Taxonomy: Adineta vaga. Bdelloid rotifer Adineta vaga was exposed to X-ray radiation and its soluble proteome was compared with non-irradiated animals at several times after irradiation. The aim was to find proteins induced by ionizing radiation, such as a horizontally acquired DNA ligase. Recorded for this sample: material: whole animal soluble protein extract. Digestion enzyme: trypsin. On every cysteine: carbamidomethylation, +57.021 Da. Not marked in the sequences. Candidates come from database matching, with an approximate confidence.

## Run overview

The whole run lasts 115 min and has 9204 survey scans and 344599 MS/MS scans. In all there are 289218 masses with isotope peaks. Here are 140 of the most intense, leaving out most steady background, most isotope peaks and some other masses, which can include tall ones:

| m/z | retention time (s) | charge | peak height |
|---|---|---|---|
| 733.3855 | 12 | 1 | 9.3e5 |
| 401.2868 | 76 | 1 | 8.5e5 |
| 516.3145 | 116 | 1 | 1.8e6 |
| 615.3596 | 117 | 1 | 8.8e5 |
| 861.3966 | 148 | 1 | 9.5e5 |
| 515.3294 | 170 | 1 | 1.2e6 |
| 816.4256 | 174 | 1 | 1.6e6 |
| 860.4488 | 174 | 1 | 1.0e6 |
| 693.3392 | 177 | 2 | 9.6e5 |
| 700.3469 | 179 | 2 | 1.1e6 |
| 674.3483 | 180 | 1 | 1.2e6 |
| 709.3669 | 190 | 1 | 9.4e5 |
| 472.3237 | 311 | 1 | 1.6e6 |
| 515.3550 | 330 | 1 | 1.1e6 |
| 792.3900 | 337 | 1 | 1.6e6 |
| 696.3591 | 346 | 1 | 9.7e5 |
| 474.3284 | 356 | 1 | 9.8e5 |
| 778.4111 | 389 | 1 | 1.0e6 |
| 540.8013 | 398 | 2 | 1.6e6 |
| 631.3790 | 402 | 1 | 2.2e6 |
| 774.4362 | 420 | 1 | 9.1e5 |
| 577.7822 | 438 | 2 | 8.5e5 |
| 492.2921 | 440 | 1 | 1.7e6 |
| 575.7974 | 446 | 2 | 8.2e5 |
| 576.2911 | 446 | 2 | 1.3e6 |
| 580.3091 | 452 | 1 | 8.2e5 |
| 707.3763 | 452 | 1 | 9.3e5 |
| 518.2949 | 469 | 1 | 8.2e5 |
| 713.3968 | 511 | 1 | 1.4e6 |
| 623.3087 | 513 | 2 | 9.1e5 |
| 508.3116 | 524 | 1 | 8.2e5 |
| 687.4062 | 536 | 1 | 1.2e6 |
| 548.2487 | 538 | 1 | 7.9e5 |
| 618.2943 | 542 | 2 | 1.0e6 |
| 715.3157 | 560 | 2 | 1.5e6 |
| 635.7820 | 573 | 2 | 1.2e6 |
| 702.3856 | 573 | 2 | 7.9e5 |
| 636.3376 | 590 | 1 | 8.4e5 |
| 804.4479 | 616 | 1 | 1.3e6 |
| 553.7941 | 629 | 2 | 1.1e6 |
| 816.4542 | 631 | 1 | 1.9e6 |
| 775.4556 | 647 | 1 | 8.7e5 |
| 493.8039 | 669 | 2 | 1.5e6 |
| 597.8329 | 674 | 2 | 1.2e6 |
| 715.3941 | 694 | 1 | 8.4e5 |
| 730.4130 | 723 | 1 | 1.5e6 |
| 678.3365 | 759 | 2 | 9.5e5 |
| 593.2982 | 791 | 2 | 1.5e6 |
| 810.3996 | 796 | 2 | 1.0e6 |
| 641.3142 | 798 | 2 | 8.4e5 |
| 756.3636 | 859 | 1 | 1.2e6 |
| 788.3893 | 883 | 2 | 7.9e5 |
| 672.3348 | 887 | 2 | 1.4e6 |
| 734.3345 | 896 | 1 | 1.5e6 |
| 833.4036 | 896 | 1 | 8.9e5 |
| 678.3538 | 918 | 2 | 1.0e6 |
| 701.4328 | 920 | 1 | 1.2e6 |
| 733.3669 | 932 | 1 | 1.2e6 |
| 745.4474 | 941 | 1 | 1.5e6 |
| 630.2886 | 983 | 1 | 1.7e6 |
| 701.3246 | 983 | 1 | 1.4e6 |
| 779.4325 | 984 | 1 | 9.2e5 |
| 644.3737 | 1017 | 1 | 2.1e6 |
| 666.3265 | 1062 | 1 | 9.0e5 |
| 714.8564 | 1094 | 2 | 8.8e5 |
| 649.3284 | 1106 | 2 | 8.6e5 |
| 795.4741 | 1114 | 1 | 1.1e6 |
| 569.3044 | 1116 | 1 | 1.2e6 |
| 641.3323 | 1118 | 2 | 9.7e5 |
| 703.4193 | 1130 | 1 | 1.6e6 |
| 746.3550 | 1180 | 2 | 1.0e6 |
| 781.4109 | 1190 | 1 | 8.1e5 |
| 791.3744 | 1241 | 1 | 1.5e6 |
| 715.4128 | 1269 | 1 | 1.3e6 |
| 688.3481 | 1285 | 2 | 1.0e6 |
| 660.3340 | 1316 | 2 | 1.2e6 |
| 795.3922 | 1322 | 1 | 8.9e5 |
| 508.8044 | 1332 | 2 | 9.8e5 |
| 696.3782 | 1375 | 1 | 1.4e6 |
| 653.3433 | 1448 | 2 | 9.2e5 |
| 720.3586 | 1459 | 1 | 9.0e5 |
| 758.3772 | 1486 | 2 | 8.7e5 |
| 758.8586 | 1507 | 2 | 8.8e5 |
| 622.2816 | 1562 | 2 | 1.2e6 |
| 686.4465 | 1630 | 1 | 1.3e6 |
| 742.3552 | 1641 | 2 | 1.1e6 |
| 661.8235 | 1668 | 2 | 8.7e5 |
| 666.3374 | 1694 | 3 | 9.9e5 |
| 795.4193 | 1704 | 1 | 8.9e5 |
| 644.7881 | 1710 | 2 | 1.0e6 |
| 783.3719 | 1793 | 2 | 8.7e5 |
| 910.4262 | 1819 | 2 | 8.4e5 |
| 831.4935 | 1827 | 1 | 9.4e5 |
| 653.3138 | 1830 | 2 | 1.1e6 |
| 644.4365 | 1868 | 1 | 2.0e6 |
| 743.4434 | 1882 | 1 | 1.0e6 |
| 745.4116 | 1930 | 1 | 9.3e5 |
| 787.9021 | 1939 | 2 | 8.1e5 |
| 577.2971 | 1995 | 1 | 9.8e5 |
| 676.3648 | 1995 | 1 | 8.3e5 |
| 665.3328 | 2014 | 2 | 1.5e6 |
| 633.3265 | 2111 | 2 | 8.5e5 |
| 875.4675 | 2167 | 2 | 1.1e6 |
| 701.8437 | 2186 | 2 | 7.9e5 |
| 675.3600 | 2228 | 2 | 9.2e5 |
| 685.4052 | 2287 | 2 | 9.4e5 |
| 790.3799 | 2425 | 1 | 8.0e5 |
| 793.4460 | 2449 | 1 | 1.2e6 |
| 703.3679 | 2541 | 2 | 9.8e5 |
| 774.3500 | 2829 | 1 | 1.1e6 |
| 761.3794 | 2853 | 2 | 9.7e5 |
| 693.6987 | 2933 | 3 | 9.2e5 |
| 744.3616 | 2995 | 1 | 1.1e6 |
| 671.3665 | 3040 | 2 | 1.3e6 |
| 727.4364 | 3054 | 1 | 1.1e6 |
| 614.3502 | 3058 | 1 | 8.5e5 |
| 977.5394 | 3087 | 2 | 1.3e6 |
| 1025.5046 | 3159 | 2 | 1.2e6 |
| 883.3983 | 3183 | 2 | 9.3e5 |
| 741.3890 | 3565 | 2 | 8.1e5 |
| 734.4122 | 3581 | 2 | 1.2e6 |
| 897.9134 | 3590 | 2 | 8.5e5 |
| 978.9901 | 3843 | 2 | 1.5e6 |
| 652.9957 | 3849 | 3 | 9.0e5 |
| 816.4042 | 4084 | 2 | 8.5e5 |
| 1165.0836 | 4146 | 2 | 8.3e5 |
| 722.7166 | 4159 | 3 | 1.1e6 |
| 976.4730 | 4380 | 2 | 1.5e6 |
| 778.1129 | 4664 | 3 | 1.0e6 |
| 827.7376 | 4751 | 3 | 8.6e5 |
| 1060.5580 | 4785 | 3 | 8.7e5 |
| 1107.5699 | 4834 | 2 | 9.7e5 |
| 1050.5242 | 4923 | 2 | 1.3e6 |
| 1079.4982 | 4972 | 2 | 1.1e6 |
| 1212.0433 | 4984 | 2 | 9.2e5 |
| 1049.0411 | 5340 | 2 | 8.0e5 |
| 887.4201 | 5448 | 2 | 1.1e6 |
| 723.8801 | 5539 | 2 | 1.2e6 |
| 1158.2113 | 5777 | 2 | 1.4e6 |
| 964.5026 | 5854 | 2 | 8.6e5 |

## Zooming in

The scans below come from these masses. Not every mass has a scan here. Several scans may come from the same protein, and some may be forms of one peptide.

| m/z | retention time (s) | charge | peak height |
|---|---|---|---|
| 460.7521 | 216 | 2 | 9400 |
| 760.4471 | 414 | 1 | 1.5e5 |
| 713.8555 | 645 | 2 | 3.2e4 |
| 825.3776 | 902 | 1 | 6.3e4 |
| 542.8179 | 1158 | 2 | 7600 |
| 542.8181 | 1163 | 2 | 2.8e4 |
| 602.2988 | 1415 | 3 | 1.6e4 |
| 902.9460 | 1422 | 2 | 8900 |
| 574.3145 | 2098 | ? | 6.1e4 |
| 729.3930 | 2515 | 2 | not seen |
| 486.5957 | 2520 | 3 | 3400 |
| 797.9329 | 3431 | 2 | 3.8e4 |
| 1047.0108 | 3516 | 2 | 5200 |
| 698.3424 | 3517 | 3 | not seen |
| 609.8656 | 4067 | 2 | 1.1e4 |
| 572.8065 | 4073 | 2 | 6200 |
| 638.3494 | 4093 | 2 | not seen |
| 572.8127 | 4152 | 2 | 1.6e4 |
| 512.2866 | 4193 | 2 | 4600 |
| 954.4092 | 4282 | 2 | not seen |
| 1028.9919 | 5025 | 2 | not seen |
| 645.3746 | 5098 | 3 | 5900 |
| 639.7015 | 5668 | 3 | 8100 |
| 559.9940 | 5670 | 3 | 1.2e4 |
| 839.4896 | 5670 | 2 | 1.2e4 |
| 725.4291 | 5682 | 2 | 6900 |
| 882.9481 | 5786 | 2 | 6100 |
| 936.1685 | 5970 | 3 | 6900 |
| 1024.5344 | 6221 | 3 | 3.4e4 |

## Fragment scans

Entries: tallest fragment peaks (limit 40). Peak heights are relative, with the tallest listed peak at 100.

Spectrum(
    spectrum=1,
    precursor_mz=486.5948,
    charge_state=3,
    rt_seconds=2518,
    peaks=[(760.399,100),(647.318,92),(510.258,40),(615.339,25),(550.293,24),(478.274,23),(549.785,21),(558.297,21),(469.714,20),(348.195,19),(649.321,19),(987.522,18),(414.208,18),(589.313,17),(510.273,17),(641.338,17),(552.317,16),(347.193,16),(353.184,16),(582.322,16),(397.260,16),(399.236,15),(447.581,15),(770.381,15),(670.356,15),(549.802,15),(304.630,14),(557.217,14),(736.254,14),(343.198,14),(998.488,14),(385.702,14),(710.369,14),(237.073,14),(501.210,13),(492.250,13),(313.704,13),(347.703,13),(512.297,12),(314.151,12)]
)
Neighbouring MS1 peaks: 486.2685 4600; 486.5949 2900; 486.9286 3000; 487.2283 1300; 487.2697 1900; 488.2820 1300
Ions assigned:
* 347.193 = y3 +AEK
* 510.258 = y4 +Y
* 647.318 = y5 +H
* 760.399 = y6 +I
* 987.522 = y8 +NI
* 558.297 = y9 2+ +Q
* 343.198 = b3 +TQI
* 492.250 = y4-H2O
* 549.785 = y9-NH3 2+
* 670.356 = y11-NH3 2+
* 501.210 = int HYAE
Peptide call: TQIQNIIHYAEK (confidence 99%)

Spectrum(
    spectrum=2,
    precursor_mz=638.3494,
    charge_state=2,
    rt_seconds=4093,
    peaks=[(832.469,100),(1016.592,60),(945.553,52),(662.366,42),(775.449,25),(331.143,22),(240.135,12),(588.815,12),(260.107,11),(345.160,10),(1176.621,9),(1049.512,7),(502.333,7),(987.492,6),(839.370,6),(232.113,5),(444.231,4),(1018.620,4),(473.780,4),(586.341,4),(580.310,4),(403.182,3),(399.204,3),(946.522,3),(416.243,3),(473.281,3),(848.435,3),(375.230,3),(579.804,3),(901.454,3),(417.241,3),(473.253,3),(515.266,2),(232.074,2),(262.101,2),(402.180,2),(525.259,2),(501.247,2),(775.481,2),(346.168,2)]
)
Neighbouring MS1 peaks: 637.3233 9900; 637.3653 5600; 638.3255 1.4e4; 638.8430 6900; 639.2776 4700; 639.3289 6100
Ions assigned:
* 502.333 = y4
* 662.366 = y5 +C
* 775.449 = y6 +L
* 832.469 = y7 +G
* 945.553 = y8 +L
* 473.281 = y8 2+
* 1016.592 = y9 +A
* 1176.621 = y10 +C
* 588.815 = y10 2+
* 260.107 = b2 +VC
* 331.143 = b3 +A
* 444.231 = b4 +L
* 501.247 = b5 +G
* 579.804 = y10-H2O 2+
* 232.113 = a2
* 473.253 = a5
* 232.074 = int CA
* 345.160 = int CAL
* 402.180 = int CALG
* 580.310 = y10-H2O 2+ iso1
Peptide call: VCALGLCTLLR (confidence 99%)

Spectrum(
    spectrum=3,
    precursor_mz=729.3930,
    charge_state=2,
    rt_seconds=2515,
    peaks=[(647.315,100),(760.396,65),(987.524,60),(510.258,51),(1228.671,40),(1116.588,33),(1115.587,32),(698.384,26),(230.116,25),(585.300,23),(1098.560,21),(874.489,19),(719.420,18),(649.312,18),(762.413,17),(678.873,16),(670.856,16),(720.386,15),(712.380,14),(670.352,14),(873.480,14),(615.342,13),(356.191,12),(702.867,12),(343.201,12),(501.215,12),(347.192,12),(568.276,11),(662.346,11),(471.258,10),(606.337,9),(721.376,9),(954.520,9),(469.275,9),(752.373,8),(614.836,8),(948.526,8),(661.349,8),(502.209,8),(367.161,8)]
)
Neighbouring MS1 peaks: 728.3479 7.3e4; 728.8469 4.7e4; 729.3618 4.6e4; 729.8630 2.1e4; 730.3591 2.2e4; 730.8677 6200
The same neutral mass as scan 1, at another charge and at about the same time. Recurring here: scan 1's b3, y3, y4, y5, y6 and y8.
Ions assigned:
* 347.192 = y3 +AEK
* 510.258 = y4 +Y
* 647.315 = y5 +H
* 760.396 = y6 +I
* 873.480 = y7 +I
* 987.524 = y8 +N
* 1115.587 = y9 +Q
* 1228.671 = y10 +I
* 614.836 = y10 2+
* 678.873 = y11 2+ +Q
* 230.116 = b2 +TQ
* 343.201 = b3 +I
* 471.258 = b4 +Q
* 585.300 = b5 +N
* 698.384 = b6 +I
* 948.526 = b8 +IH
* 1098.560 = y9-NH3
* 670.352 = y11-NH3 2+
* 568.276 = b5-NH3
* 720.386 = precursor-H2O 2+
* 356.191 = int IQN
* 469.275 = int IQNI
* 670.856 = y11-NH3 2+ iso1
* 1116.588 = y9 iso1
Peptide call: TQIQNIIHYAEK (confidence 99%)

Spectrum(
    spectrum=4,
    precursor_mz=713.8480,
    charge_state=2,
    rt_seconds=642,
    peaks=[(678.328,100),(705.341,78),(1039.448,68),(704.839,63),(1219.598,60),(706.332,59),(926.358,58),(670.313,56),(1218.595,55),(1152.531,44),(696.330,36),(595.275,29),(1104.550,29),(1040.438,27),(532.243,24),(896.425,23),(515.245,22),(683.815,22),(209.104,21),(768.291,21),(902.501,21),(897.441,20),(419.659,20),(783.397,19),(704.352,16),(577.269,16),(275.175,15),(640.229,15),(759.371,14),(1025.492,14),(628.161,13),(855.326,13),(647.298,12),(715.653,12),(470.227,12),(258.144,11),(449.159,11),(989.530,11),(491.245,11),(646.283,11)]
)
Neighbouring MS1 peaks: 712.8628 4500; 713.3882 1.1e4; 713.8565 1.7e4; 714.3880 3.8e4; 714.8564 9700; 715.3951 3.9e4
Ions assigned:
* 275.175 = y2 +QK
* 902.501 = y8
* 989.530 = y9 +S
* 1104.550 = y10 +D
* 1218.595 = y11 +N
* 678.328 = y12 2+ +H
* 209.104 = b2 +AH
* 640.229 = b6
* 768.291 = b7 +Q
* 855.326 = b8 +S
* 926.358 = b9 +A
* 1039.448 = b10 +L
* 1152.531 = b11 +I
* 258.144 = y2-NH3
* 419.659 = b8-NH3 2+
* 704.839 = precursor-H2O 2+
* 705.341 = precursor-NH3 2+
* 1219.598 = y11 iso1
Peptide call: AHNDSDQSALIQK (confidence 99%)

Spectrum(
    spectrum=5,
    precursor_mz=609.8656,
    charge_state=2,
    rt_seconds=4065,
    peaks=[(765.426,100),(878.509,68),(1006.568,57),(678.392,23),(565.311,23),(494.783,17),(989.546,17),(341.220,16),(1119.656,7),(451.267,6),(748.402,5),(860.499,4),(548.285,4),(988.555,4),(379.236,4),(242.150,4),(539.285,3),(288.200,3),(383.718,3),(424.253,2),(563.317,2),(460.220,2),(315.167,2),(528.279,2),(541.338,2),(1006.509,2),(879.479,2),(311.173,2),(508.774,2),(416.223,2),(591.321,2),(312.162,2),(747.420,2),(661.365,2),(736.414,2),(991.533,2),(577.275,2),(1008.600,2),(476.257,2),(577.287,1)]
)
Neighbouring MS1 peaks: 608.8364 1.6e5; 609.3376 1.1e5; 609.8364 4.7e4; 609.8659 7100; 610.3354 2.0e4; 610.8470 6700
Ions assigned:
* 288.200 = y2 +LR
* 451.267 = y3 +Y
* 565.311 = y4 +N
* 678.392 = y5 +L
* 765.426 = y6 +S
* 878.509 = y7 +L
* 1006.568 = y8 +Q
* 1119.656 = y9 +L
* 341.220 = b3 +VLQ
* 541.338 = b5 +LS
* 548.285 = y4-NH3
* 661.365 = y5-NH3
* 747.420 = y6-H2O
* 748.402 = y6-NH3
* 860.499 = y7-H2O
* 988.555 = y8-H2O
* 989.546 = y8-NH3
* 494.783 = y8-H2O 2+
* 242.150 = int LQ
* 315.167 = int SLN
Peptide call: VLQLSLNYLR (confidence 99%)

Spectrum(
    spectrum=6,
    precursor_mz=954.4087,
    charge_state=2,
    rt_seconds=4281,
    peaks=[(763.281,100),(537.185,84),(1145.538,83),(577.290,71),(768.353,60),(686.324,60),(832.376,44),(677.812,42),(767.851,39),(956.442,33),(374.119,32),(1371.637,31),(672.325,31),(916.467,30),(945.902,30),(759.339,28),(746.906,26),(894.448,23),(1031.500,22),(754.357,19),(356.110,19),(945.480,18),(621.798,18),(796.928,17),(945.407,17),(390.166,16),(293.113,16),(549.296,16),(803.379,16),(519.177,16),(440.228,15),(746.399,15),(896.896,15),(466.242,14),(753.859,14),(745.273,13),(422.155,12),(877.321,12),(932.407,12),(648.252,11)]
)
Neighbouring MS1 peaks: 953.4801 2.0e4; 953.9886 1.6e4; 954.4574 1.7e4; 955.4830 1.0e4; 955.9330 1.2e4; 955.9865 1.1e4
Ions assigned: nothing assigned
Peptide call: unidentified

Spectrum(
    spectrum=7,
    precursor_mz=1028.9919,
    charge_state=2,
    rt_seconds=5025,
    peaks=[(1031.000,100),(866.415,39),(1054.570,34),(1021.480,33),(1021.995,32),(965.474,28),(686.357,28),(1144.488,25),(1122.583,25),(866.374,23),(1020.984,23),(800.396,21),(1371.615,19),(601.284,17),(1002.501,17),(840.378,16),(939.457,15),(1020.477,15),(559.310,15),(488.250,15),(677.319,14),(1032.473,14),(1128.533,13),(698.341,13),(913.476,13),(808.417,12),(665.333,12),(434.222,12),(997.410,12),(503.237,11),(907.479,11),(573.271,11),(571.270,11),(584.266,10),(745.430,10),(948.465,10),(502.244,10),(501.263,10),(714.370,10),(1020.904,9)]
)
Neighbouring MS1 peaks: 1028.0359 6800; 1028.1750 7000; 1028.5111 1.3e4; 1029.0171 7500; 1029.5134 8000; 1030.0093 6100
Ions assigned: nothing assigned
Peptide call: no peptide assigned

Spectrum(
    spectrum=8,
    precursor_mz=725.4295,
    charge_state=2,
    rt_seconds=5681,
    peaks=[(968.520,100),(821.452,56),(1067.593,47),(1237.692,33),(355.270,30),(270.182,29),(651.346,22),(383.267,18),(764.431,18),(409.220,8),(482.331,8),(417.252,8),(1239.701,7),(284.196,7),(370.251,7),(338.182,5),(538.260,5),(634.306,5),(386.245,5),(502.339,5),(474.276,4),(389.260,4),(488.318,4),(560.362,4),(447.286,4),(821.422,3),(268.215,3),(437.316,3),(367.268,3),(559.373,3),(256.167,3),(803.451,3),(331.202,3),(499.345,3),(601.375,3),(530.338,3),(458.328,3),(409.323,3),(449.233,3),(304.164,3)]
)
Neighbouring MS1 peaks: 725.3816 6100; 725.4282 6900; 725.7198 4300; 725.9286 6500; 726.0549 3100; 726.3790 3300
Ions assigned: nothing assigned
Peptide call: unidentified

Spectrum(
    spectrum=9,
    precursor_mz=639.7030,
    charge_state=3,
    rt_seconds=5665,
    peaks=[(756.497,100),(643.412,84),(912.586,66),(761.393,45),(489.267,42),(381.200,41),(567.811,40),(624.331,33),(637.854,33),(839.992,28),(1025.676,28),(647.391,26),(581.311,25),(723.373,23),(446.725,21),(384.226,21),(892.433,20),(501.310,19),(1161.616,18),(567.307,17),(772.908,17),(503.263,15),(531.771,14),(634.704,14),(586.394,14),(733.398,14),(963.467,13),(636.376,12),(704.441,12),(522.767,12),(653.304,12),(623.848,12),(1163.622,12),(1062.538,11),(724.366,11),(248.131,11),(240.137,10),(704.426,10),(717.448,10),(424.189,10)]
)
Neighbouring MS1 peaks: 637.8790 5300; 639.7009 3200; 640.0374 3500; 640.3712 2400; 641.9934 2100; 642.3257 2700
Ions assigned:
* 586.394 = y5
* 643.412 = y6 +G
* 756.497 = y7 +I
* 912.586 = y9 +GV
* 1025.676 = y10 +L
* 647.391 = y12 2+ +HM
* 240.137 = b2 +(-17.03)-QK
* 624.331 = b6
* 761.393 = b7 +H
* 381.200 = b7 2+
* 892.433 = b8 +M
* 446.725 = b8 2+
* 503.263 = b9 2+ +L
* 1062.538 = b10 +G
* 531.771 = b10 2+
* 1161.616 = b11 +V
* 581.311 = b11 2+
* 637.854 = b12 2+ +I
* 723.373 = b14 2+ +GN
* 772.908 = b15 2+ +V
* 522.767 = b10-H2O 2+
* 733.398 = a7
* 384.226 = int VIGN
Peptide call: (-17.03)-QKDGVLHMLGVIGNVLIK (confidence 99%)

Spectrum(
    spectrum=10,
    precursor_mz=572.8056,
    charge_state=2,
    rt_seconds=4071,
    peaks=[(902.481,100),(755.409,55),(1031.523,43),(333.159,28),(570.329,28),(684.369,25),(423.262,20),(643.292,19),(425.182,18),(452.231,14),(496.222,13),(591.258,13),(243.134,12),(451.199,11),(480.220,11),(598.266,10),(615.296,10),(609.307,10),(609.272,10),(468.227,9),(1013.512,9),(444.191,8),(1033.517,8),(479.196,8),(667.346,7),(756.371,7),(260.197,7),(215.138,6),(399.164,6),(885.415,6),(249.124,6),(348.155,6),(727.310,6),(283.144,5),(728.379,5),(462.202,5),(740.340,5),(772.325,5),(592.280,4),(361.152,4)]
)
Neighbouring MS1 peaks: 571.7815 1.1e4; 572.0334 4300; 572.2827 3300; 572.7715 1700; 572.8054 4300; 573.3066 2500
Ions assigned:
* 260.197 = y2 +LK
* 423.262 = y3 +Y
* 570.329 = y4 +F
* 684.369 = y5 +N
* 755.409 = y6 +A
* 902.481 = y7 +F
* 1031.523 = y8 +E
* 243.134 = b2 +IE
* 885.415 = b7
* 667.346 = y5-NH3
* 1013.512 = y8-H2O
* 215.138 = a2
* 348.155 = int EFA
* 425.182 = int NFY
* 462.202 = int EFAN
* 496.222 = int ANFY
Peptide call: IEFANFYLK (confidence 99%)

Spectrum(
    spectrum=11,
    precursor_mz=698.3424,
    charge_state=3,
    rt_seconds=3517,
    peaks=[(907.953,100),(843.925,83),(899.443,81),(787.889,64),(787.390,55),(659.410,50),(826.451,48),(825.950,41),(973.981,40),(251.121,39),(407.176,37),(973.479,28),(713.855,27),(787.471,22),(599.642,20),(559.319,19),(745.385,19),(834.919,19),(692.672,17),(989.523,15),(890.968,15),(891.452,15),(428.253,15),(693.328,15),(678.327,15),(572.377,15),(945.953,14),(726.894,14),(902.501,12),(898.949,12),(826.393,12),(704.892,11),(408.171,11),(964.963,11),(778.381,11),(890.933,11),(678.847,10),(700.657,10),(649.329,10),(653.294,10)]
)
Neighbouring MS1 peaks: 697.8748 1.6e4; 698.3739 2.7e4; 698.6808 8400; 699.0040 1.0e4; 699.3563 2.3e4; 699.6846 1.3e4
Against scan 4, the neutral mass is about 666.32 Da heavier. The peaks in common include scan 4's y8, y9 and y12 2+.
Ions assigned:
* 572.377 = y5
* 659.410 = y6 +S
* 787.471 = y7 +Q
* 902.501 = y8 +D
* 989.523 = y9 +S
* 678.327 = y12 2+ +HND
* 713.855 = y13 2+ +A
* 787.390 = y14 2+ +F
* 843.925 = y15 2+ +L
* 907.953 = y16 2+ +Q
* 973.479 = y17 2+ +M
* 407.176 = b3 +FMQ
* 778.381 = y14-H2O 2+
* 834.919 = y15-H2O 2+
* 898.949 = y16-H2O 2+
* 899.443 = y16-NH3 2+
* 649.329 = b5-H2O
* 964.963 = b17-H2O 2+
* 251.121 = a2
* 692.672 = precursor-NH3 3+
* 787.889 = y14 2+ iso1
* 973.981 = y17 2+ iso1
Peptide call: FMQLFAHNDSDQSALIQK (confidence 99%)

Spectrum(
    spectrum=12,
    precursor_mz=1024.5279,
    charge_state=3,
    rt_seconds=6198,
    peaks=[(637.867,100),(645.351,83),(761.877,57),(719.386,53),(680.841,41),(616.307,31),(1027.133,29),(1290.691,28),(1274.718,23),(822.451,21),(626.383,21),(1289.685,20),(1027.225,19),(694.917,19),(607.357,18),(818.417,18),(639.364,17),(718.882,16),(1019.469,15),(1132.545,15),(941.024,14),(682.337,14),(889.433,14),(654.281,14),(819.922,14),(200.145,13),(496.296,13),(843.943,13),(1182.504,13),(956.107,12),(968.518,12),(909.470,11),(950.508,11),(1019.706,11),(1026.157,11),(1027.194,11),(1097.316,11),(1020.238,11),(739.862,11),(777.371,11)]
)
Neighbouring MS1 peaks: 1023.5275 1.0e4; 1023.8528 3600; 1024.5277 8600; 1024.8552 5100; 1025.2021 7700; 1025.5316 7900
Ions assigned:
* 607.357 = y5
* 822.451 = y7 +SQ
* 950.508 = y8 +Q
* 1289.685 = y11 +PEL
* 645.351 = y11 2+
* 718.882 = y12 2+ +F
* 1019.469 = b9
* 1132.545 = b10 +I
* 1290.691 = y11 iso1
Peptide call: AFANQLENMIVQYLFPELQSQTAFLR (confidence 90%)

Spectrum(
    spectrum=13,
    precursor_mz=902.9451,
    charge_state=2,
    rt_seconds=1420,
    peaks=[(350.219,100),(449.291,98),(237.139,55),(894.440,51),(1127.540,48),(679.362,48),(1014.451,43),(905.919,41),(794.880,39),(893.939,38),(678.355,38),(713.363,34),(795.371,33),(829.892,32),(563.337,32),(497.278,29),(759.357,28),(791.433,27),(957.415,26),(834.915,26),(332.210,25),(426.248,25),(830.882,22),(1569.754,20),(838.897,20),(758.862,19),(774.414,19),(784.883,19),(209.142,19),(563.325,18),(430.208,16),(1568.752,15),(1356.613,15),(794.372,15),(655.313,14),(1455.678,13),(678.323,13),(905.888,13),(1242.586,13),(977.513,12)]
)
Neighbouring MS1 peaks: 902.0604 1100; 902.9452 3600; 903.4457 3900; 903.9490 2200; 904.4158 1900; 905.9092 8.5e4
Ions assigned:
* 426.248 = y4
* 497.278 = y5 +A
* 713.363 = y7 +SE
* 957.415 = y9 +ED
* 1014.451 = y10 +G
* 1127.540 = y11 +L
* 1356.613 = y13 +ND
* 1455.678 = y14 +V
* 1568.752 = y15 +I
* 784.883 = y15 2+
* 237.139 = b2 +HV
* 350.219 = b3 +I
* 449.291 = b4 +V
* 563.325 = b5 +N
* 678.355 = b6 +D
* 791.433 = b7 +L
* 977.513 = b9 +GE
* 758.862 = b14 2+
* 794.372 = b15 2+ +A
* 829.892 = b16 2+ +A
* 332.210 = b3-H2O
* 774.414 = b7-NH3
* 1569.754 = b15-H2O
* 209.142 = a2
* 893.939 = precursor-H2O 2+
* 894.440 = precursor-NH3 2+
Peptide call: HVIVNDLGEDSEAHAAK (confidence 99%)

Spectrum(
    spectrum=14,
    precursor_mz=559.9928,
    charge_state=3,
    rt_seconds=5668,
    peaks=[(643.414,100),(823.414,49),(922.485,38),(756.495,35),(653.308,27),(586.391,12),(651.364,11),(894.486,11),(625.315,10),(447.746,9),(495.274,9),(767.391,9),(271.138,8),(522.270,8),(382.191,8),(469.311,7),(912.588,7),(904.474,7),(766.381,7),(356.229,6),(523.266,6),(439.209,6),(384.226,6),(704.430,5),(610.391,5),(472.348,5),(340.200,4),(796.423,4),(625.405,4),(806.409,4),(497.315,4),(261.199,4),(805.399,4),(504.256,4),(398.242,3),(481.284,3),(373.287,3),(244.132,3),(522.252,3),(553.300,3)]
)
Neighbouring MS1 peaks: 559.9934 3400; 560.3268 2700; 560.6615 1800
Against scan 9, this peptide measures about 239.13 Da lighter. The peaks in common include scan 9's y5, y6, y7 and y9. Moved by the same mass: scan 9's b7 to 522.270 (b5 here), b8 to 653.308 (b6 here), b10 to 823.414 (b8 here), b11 to 922.485 (b9 here).
Ions assigned:
* 373.287 = y3 +LIK
* 472.348 = y4 +V
* 586.391 = y5 +N
* 643.414 = y6 +G
* 756.495 = y7 +I
* 912.588 = y9 +GV
* 522.270 = b5
* 653.308 = b6 +M
* 766.381 = b7 +L
* 823.414 = b8 +G
* 922.485 = b9 +V
* 504.256 = b5-H2O
* 805.399 = b8-H2O
* 904.474 = b9-H2O
* 244.132 = a3
* 625.315 = a6
* 894.486 = a9
* 271.138 = int GNV
* 382.191 = int LHM
* 384.226 = int VIGN
* 439.209 = int HMLG
* 495.274 = int LHML
Peptide call: DGVLHMLGVIGNVLIK (confidence 99%)

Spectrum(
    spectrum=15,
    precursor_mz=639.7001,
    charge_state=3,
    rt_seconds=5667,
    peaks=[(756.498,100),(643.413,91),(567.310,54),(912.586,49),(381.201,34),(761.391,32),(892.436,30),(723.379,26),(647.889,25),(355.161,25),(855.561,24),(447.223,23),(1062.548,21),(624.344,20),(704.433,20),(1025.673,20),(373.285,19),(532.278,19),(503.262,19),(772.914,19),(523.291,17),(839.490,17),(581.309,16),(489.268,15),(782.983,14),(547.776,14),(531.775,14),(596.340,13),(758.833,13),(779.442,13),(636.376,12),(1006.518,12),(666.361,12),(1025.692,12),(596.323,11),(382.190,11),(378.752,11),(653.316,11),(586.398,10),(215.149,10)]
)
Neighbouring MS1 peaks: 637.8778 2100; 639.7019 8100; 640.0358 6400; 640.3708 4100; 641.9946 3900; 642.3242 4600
Same precursor as scan 9 and at about the same time. Shared peaks include scan 9's b11 2+, b14 2+, b15 2+, y5, y6, y7, y9 and y10.
Ions assigned:
* 373.285 = y3 +LIK
* 586.398 = y5 +NV
* 643.413 = y6 +G
* 756.498 = y7 +I
* 378.752 = y7 2+
* 855.561 = y8 +V
* 912.586 = y9 +G
* 1025.673 = y10 +L
* 839.490 = y16 2+
* 355.161 = b3 +(-17.03)-QKD
* 761.391 = b7
* 381.201 = b7 2+
* 892.436 = b8 +M
* 503.262 = b9 2+ +L
* 1062.548 = b10 +G
* 531.775 = b10 2+
* 581.309 = b11 2+ +V
* 666.361 = b13 2+ +IG
* 723.379 = b14 2+ +N
* 772.914 = b15 2+ +V
* 382.190 = int LHM
Peptide call: (-17.03)-QKDGVLHMLGVIGNVLIK (confidence 90%)

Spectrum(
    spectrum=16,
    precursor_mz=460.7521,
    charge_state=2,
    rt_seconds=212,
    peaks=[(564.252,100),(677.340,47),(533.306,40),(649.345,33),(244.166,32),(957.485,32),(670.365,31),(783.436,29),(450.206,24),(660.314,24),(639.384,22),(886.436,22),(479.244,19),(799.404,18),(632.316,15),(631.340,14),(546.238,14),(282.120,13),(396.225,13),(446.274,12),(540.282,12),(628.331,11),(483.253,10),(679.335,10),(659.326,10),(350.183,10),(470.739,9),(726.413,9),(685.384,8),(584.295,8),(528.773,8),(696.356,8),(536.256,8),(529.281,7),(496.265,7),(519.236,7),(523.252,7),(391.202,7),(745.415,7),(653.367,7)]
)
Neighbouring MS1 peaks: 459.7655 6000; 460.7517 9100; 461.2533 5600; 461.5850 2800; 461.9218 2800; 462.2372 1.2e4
Ions assigned:
* 244.166 = y2 +PK
* 639.384 = y6
* 726.413 = y7 +S
* 783.436 = y8 +G
* 282.120 = b3 +HGS
* 450.206 = b5 +PA
* 564.252 = b6 +N
* 677.340 = b7 +L
* 546.238 = b6-H2O
* 659.326 = b7-H2O
* 660.314 = b7-NH3
* 536.256 = a6
* 649.345 = a7
* 396.225 = int PANL
Peptide call: HGSPANLPK (confidence 99%)

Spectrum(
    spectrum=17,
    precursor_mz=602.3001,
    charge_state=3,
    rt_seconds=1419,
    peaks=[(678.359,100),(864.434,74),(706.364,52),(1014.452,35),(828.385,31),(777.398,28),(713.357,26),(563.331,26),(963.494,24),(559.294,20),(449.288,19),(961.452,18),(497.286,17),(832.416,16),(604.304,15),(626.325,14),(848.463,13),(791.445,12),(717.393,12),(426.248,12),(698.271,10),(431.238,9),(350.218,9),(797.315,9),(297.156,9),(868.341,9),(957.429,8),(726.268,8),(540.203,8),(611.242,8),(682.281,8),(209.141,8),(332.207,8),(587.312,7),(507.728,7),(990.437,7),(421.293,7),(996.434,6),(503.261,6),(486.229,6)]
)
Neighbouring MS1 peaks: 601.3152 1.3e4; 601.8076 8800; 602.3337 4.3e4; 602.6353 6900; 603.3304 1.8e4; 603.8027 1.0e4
Same neutral mass as scan 13, in a different charge state and at about the same time. Recurring here: scan 13's b5, b6, b7, y4, y5, y7, y9 and y10.
Ions assigned:
* 426.248 = y4
* 497.286 = y5 +A
* 626.325 = y6 +E
* 713.357 = y7 +S
* 828.385 = y8 +D
* 957.429 = y9 +E
* 1014.452 = y10 +G
* 507.728 = y10 2+
* 350.218 = b3 +HVI
* 449.288 = b4 +V
* 563.331 = b5 +N
* 678.359 = b6 +D
* 791.445 = b7 +L
* 848.463 = b8 +G
* 996.434 = y10-H2O
* 332.207 = b3-H2O
* 209.141 = a2
* 421.293 = a4
Peptide call: HVIVNDLGEDSEAHAAK (confidence 99%)

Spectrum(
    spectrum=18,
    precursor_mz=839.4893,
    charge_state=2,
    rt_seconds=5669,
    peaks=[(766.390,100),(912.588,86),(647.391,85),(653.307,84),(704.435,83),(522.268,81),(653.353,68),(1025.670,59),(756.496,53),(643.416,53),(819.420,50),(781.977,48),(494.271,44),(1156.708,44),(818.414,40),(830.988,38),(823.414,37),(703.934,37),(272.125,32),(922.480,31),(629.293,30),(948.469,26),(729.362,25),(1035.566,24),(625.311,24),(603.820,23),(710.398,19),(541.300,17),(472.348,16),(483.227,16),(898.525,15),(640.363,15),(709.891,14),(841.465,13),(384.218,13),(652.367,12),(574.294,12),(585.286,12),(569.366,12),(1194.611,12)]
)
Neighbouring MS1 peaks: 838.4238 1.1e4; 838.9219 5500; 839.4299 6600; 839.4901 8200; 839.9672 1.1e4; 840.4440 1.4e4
Same neutral mass as scan 14, at another charge and at about the same time. Shared peaks include that scan's b6, b7, b8, b9, y4, y6, y7 and y9.
Ions assigned:
* 472.348 = y4
* 643.416 = y6 +GN
* 756.496 = y7 +I
* 912.588 = y9 +GV
* 1025.670 = y10 +L
* 1156.708 = y11 +M
* 647.391 = y12 2+ +H
* 703.934 = y13 2+ +L
* 781.977 = y15 2+ +GV
* 272.125 = b3 +DGV
* 522.268 = b5 +LH
* 653.307 = b6 +M
* 766.390 = b7 +L
* 823.414 = b8 +G
* 922.480 = b9 +V
* 1035.566 = b10 +I
* 603.820 = b12 2+ +GN
* 653.353 = b13 2+ +V
* 709.891 = b14 2+ +L
* 569.366 = y5-NH3
* 494.271 = a5
* 625.311 = a6
* 830.988 = precursor-NH3 2+
* 710.398 = b14 2+ iso1
Peptide call: DGVLHMLGVIGNVLIK (confidence 99%)

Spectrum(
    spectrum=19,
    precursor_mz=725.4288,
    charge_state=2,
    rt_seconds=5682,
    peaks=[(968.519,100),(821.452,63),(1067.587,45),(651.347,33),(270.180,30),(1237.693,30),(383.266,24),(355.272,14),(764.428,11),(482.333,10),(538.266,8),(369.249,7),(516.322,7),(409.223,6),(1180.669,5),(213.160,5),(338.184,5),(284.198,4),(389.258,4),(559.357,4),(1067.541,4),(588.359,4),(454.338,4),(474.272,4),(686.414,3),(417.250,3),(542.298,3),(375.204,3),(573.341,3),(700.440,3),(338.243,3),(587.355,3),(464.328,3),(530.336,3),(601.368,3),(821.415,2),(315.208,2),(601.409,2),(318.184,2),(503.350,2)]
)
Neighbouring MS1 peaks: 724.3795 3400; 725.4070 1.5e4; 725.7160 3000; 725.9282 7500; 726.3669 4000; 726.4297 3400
Ions assigned: nothing assigned
Peptide call: none found

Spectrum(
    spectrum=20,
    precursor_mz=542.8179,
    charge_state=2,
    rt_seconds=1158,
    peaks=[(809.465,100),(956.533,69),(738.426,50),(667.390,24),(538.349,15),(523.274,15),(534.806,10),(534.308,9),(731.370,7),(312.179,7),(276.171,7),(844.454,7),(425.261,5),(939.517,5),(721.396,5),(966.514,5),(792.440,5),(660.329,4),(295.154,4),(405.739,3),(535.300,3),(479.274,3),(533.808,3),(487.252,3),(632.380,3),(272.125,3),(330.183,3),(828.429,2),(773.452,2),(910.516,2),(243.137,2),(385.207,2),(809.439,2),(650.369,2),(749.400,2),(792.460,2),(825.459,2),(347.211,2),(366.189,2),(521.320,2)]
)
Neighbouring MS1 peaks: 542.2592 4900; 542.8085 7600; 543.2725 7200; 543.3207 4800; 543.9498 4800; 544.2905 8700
Ions assigned:
* 312.179 = y2 +HR
* 425.261 = y3 +L
* 738.426 = y6 +VDV
* 809.465 = y7 +A
* 276.171 = b2 +FK
* 347.211 = b3 +A
* 773.452 = b7
* 910.516 = b8 +H
* 295.154 = y2-NH3
* 721.396 = y6-NH3
* 792.440 = y7-NH3
* 330.183 = b3-NH3
* 533.808 = precursor-H2O 2+
* 534.308 = precursor-NH3 2+
* 385.207 = int AVDV
* 534.806 = precursor-NH3 2+ iso1
Peptide call: FKAVDVLHR (confidence 65%); alternatively another sequence or form (confidence 35%)

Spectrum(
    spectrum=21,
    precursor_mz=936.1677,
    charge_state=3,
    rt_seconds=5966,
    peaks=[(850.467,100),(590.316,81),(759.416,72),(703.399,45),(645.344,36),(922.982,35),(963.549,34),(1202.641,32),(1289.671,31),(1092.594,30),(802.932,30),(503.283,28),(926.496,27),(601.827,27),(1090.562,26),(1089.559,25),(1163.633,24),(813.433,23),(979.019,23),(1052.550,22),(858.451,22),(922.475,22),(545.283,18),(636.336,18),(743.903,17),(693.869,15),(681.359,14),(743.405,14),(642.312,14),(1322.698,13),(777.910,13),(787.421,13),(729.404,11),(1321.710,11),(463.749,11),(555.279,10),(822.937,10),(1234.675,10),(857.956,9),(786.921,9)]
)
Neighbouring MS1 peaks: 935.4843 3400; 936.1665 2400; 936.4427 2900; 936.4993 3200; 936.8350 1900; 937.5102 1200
Ions assigned:
* 503.283 = y5
* 590.316 = y6 +S
* 703.399 = y7 +L
* 850.467 = y8 +F
* 963.549 = y9 +L
* 1092.594 = y10 +E
* 1163.633 = y11 +A
* 1234.675 = y12 +A
* 1321.710 = y13 +S
* 759.416 = y15 2+ +PV
* 802.932 = y16 2+ +S
* 926.496 = b8
* 463.749 = b8 2+
* 1089.559 = b9 +Y
* 545.283 = b9 2+
* 1202.641 = b10 +I
* 601.827 = b10 2+
* 1289.671 = b11 +S
* 645.344 = b11 2+
* 693.869 = b12 2+ +P
* 743.405 = b13 2+ +V
* 786.921 = b14 2+ +S
* 857.956 = b16 2+ +AA
* 922.475 = b17 2+ +E
* 979.019 = b18 2+ +L
* 1052.550 = b19 2+ +F
* 636.336 = b11-H2O 2+
* 777.910 = b14-H2O 2+
* 813.433 = b15-H2O 2+
* 555.279 = int PVSAAE
* 743.903 = b13 2+ iso1
* 787.421 = b14 2+ iso1
* 922.982 = b17 2+ iso1
* 1090.562 = b9 iso1
Peptide call: ARLDILDEYISPVSAAELFLSDAVAK (confidence 99%)

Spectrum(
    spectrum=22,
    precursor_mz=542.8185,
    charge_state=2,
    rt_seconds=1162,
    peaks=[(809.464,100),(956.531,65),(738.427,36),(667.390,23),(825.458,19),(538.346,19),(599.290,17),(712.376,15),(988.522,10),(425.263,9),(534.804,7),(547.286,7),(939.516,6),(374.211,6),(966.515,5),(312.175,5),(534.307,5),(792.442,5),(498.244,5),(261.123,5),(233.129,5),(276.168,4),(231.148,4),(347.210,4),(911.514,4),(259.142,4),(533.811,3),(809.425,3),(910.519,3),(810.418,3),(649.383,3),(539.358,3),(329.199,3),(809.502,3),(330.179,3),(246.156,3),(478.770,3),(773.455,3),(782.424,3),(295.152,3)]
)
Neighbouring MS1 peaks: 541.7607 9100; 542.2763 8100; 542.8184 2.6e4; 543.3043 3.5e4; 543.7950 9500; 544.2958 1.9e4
Ions assigned:
* 312.175 = y2 +HR
* 425.263 = y3 +L
* 738.427 = y6 +VDV
* 809.464 = y7 +A
* 276.168 = b2 +FK
* 347.210 = b3 +A
* 773.455 = b7
* 910.519 = b8 +H
* 295.152 = y2-NH3
* 792.442 = y7-NH3
* 259.142 = b2-NH3
* 329.199 = b3-H2O
* 330.179 = b3-NH3
* 533.811 = precursor-H2O 2+
* 534.307 = precursor-NH3 2+
* 911.514 = b8 iso1
Peptide call: FKAVDVLHR (confidence 75%); alternatively another sequence or form (confidence 25%)

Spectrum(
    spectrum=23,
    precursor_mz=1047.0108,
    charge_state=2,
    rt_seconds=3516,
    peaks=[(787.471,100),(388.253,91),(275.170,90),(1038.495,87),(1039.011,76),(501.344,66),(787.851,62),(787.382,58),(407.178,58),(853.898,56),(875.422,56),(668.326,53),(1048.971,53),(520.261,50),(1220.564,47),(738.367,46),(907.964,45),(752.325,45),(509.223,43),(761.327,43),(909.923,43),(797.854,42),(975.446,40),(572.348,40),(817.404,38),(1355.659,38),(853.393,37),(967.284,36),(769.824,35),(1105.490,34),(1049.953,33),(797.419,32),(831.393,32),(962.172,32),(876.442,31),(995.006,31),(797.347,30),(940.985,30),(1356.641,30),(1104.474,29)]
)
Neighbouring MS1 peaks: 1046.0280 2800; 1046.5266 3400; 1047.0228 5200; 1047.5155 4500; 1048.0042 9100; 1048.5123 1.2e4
The same neutral mass as scan 11, at another charge and at about the same time. Shared peaks include scan 11's b3, y7, y14 2+ and y16 2+.
Ions assigned:
* 275.170 = y2 +QK
* 388.253 = y3 +I
* 501.344 = y4 +L
* 787.471 = y7 +QSA
* 1355.659 = y12
* 787.382 = y14 2+ +FA
* 907.964 = y16 2+ +QL
* 407.178 = b3 +FMQ
* 520.261 = b4 +L
* 738.367 = b6 +FA
* 875.422 = b7 +H
* 1104.474 = b9 +ND
* 761.327 = b13 2+
* 853.393 = b15 2+ +AL
* 909.923 = b16 2+ +I
* 752.325 = b13-H2O 2+
* 787.851 = b14-H2O 2+
* 1038.495 = precursor-NH3 2+
* 853.898 = b15 2+ iso1
Peptide call: FMQLFAHNDSDQSALIQK (confidence 99%)

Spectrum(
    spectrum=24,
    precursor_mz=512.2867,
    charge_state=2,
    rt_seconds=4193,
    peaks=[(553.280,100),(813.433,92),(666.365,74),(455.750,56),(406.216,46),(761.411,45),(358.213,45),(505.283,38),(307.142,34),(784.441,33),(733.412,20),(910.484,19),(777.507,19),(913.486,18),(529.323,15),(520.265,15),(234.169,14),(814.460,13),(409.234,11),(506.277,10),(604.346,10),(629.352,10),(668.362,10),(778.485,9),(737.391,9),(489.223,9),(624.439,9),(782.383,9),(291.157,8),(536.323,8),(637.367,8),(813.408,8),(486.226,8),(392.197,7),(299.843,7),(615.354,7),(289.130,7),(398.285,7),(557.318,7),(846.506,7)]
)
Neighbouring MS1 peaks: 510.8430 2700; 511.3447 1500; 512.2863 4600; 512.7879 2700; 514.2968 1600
Ions assigned:
* 307.142 = y2 +CK
* 406.216 = y3 +V
* 553.280 = y4 +F
* 666.365 = y5 +L
* 813.433 = y6 +F
* 910.484 = y7 +P
* 455.750 = y7 2+
* 358.213 = b3 +LPF
* 505.283 = int PFLF
* 604.346 = int PFLFV
Peptide call: LPFLFVCK (confidence 99%)

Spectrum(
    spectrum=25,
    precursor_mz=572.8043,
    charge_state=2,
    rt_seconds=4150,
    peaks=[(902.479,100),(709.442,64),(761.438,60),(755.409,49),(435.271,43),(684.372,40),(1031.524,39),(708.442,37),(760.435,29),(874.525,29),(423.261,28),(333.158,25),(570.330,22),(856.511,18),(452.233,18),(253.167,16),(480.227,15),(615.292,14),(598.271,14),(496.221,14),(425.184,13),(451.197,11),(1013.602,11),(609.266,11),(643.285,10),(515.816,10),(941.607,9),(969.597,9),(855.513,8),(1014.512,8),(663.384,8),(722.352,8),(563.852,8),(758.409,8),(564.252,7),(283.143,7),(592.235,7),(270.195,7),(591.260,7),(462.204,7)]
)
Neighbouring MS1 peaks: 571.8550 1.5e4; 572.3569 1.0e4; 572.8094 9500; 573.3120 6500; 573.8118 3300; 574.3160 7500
Same precursor as scan 10. Shared peaks include that scan's y3, y4, y5, y6, y7 and y8.
Ions assigned:
* 423.261 = y3 +YLK
* 570.330 = y4 +F
* 684.372 = y5 +N
* 755.409 = y6 +A
* 902.479 = y7 +F
* 1031.524 = y8 +E
* 722.352 = b6
* 333.158 = int FAN
* 425.184 = int NFY
* 480.227 = int FANF
* 496.221 = int ANFY
Peptide call: IEFANFYLK (confidence 99%)
Probably mixed in: LRLPLDFIR [z=2] - b2 270.195, y3 435.271, y5 663.384, b6 708.442, y6 760.435, b7 855.513

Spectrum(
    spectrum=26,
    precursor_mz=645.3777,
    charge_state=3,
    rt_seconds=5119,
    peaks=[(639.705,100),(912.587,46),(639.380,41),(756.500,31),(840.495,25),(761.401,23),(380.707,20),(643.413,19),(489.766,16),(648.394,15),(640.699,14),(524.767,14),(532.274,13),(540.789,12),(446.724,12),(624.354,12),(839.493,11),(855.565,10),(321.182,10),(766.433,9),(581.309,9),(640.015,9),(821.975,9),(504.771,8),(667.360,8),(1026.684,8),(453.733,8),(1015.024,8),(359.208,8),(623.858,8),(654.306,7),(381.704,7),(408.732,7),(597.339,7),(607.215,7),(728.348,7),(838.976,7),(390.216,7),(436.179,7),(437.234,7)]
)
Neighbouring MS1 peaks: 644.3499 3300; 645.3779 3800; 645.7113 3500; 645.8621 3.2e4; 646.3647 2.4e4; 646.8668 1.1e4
Compared with scan 9, this peptide measures about 17.02 Da heavier. The peaks in common include that scan's y6, y7 and y9.
Ions assigned:
* 643.413 = y6
* 756.500 = y7 +I
* 855.565 = y8 +V
* 912.587 = y9 +G
* 839.493 = y16 2+
* 321.182 = b6 2+
* 761.401 = b7-NH3
* 380.707 = b7-H2O 2+
* 446.724 = b8-NH3 2+
* 581.309 = b11-NH3 2+
* 639.380 = precursor-H2O 3+
* 639.705 = precursor-NH3 3+
Peptide call: QKDGVLHMLGVIGNVLIK (confidence 90%)

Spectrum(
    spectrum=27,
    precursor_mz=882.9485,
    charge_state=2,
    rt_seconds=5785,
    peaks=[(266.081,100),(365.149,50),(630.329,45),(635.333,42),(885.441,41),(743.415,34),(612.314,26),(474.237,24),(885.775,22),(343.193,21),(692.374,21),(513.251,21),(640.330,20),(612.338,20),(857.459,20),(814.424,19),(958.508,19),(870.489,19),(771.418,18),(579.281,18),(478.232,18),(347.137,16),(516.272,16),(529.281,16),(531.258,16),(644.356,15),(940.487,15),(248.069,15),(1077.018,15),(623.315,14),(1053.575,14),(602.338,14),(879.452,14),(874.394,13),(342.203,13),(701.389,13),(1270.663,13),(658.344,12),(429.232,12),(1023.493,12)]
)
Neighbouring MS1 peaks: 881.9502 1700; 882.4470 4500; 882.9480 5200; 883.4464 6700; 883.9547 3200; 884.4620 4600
Ions assigned:
* 266.081 = y2 +SC
* 365.149 = y3 +V
* 478.232 = y4 +I
* 579.281 = y5 +T
* 343.193 = b4
* 474.237 = b5 +M
* 531.258 = b6 +G
* 630.329 = b7 +V
* 743.415 = b8 +L
* 857.459 = b9 +N
* 958.508 = b10 +T
* 248.069 = y2-H2O
* 347.137 = y3-H2O
* 513.251 = b6-H2O
* 612.314 = b7-H2O
* 940.487 = b10-H2O
* 1053.575 = b11-H2O
* 429.232 = int DTIV
Peptide call: TVAAMGVLNTLDTIVSC (confidence 99%)

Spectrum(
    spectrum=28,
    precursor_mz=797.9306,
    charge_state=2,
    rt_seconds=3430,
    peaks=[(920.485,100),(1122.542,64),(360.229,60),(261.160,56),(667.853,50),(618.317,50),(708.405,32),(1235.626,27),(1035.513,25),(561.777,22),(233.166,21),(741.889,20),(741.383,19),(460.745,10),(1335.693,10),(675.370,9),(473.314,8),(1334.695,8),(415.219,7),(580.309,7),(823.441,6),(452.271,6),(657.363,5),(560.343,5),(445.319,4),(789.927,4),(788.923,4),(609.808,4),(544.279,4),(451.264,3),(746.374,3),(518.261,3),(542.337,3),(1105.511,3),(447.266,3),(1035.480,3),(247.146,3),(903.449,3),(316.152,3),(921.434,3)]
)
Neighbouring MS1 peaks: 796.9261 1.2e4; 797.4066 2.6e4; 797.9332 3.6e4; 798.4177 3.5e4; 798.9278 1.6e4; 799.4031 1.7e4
Ions assigned:
* 451.264 = y3 +YLR
* 1035.513 = y8
* 518.261 = y8 2+
* 1122.542 = y9 +S
* 561.777 = y9 2+
* 1235.626 = y10 +I
* 618.317 = y10 2+
* 1334.695 = y11 +V
* 667.853 = y11 2+
* 741.383 = y12 2+ +F
* 261.160 = b2 +LF
* 360.229 = b3 +V
* 473.314 = b4 +I
* 560.343 = b5 +S
* 1105.511 = y9-NH3
* 609.808 = y10-NH3 2+
* 542.337 = b5-H2O
* 233.166 = a2
* 445.319 = a4
* 788.923 = precursor-H2O 2+
* 247.146 = int FV
* 741.889 = y12 2+ iso1
* 1335.693 = y11 iso1
Peptide call: LFVISEPDKDYLR (confidence 99%)

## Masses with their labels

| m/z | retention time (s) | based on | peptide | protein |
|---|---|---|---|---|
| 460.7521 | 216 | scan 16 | HGSPANLPK | Importin N-terminal domain-containing protein (A0A814HJE5) |
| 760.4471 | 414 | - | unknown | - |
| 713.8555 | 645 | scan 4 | AHNDSDQSALIQK | Importin N-terminal domain-containing protein (A0A814HJE5) |
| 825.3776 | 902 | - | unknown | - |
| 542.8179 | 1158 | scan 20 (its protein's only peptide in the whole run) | FKAVDVLHR (uncertain) | Uncharacterized protein (A0A814NHZ2), if the peptide is right (rests on one peptide) |
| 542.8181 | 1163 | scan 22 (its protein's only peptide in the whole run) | FKAVDVLHR (uncertain) | Uncharacterized protein (A0A814NHZ2), if the peptide is right (rests on one peptide) |
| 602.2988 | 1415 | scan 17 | HVIVNDLGEDSEAHAAK | Importin N-terminal domain-containing protein (A0A814HJE5) |
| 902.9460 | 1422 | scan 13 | HVIVNDLGEDSEAHAAK | Importin N-terminal domain-containing protein (A0A814HJE5) |
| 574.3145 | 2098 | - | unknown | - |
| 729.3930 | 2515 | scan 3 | TQIQNIIHYAEK | Importin N-terminal domain-containing protein (A0A814HJE5) |
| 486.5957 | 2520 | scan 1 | TQIQNIIHYAEK | Importin N-terminal domain-containing protein (A0A814HJE5) |
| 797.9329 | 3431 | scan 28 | LFVISEPDKDYLR | Importin N-terminal domain-containing protein (A0A814HJE5) |
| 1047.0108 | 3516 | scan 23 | FMQLFAHNDSDQSALIQK | Importin N-terminal domain-containing protein (A0A814HJE5) |
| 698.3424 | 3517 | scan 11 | FMQLFAHNDSDQSALIQK | Importin N-terminal domain-containing protein (A0A814HJE5) |
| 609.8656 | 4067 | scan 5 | VLQLSLNYLR | Importin N-terminal domain-containing protein (A0A814HJE5) |
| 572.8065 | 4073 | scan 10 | IEFANFYLK | Importin N-terminal domain-containing protein (A0A814HJE5) |
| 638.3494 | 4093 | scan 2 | VCALGLCTLLR | Importin N-terminal domain-containing protein (A0A814HJE5) |
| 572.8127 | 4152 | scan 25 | IEFANFYLK | Importin N-terminal domain-containing protein (A0A814HJE5) |
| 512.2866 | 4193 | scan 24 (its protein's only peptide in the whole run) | LPFLFVCK | Phosphatidylinositol 3-kinase catalytic subunit type 3 (A0A815I5G6) (rests on one peptide) |
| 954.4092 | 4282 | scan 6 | unknown | - |
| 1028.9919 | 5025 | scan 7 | unknown | - |
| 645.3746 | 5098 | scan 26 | QKDGVLHMLGVIGNVLIK | Importin N-terminal domain-containing protein (A0A814HJE5) |
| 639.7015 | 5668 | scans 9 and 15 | (-17.03)-QKDGVLHMLGVIGNVLIK | Importin N-terminal domain-containing protein (A0A814HJE5) |
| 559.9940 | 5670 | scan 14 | DGVLHMLGVIGNVLIK | Importin N-terminal domain-containing protein (A0A814HJE5) |
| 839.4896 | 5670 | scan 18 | DGVLHMLGVIGNVLIK | Importin N-terminal domain-containing protein (A0A814HJE5) |
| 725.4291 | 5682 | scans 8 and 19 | unknown | - |
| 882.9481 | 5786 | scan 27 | TVAAMGVLNTLDTIVSC | Importin N-terminal domain-containing protein (A0A814HJE5) |
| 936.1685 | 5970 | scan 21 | ARLDILDEYISPVSAAELFLSDAVAK | Importin N-terminal domain-containing protein (A0A814HJE5) |
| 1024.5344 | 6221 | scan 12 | AFANQLENMIVQYLFPELQSQTAFLR | Importin N-terminal domain-containing protein (A0A814HJE5) |

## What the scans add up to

- Scans 1, 2, 3, 4, 5, 9, 10, 11, 12, 13, 14, 15, 16, 17, 18, 21, 23, 25, 26, 27 and 28: 14 peptides of Importin N-terminal domain-containing protein (EDS130_LOCUS15384, A0A814HJE5, Adineta ricciae). These scans cover residues 102-114, 207-224, 298-306, 313-321, 348-357, 405-430, 455-472, 475-500, 638-654, 757-773, 869-879 and 1031-1042 of its 1425 residues.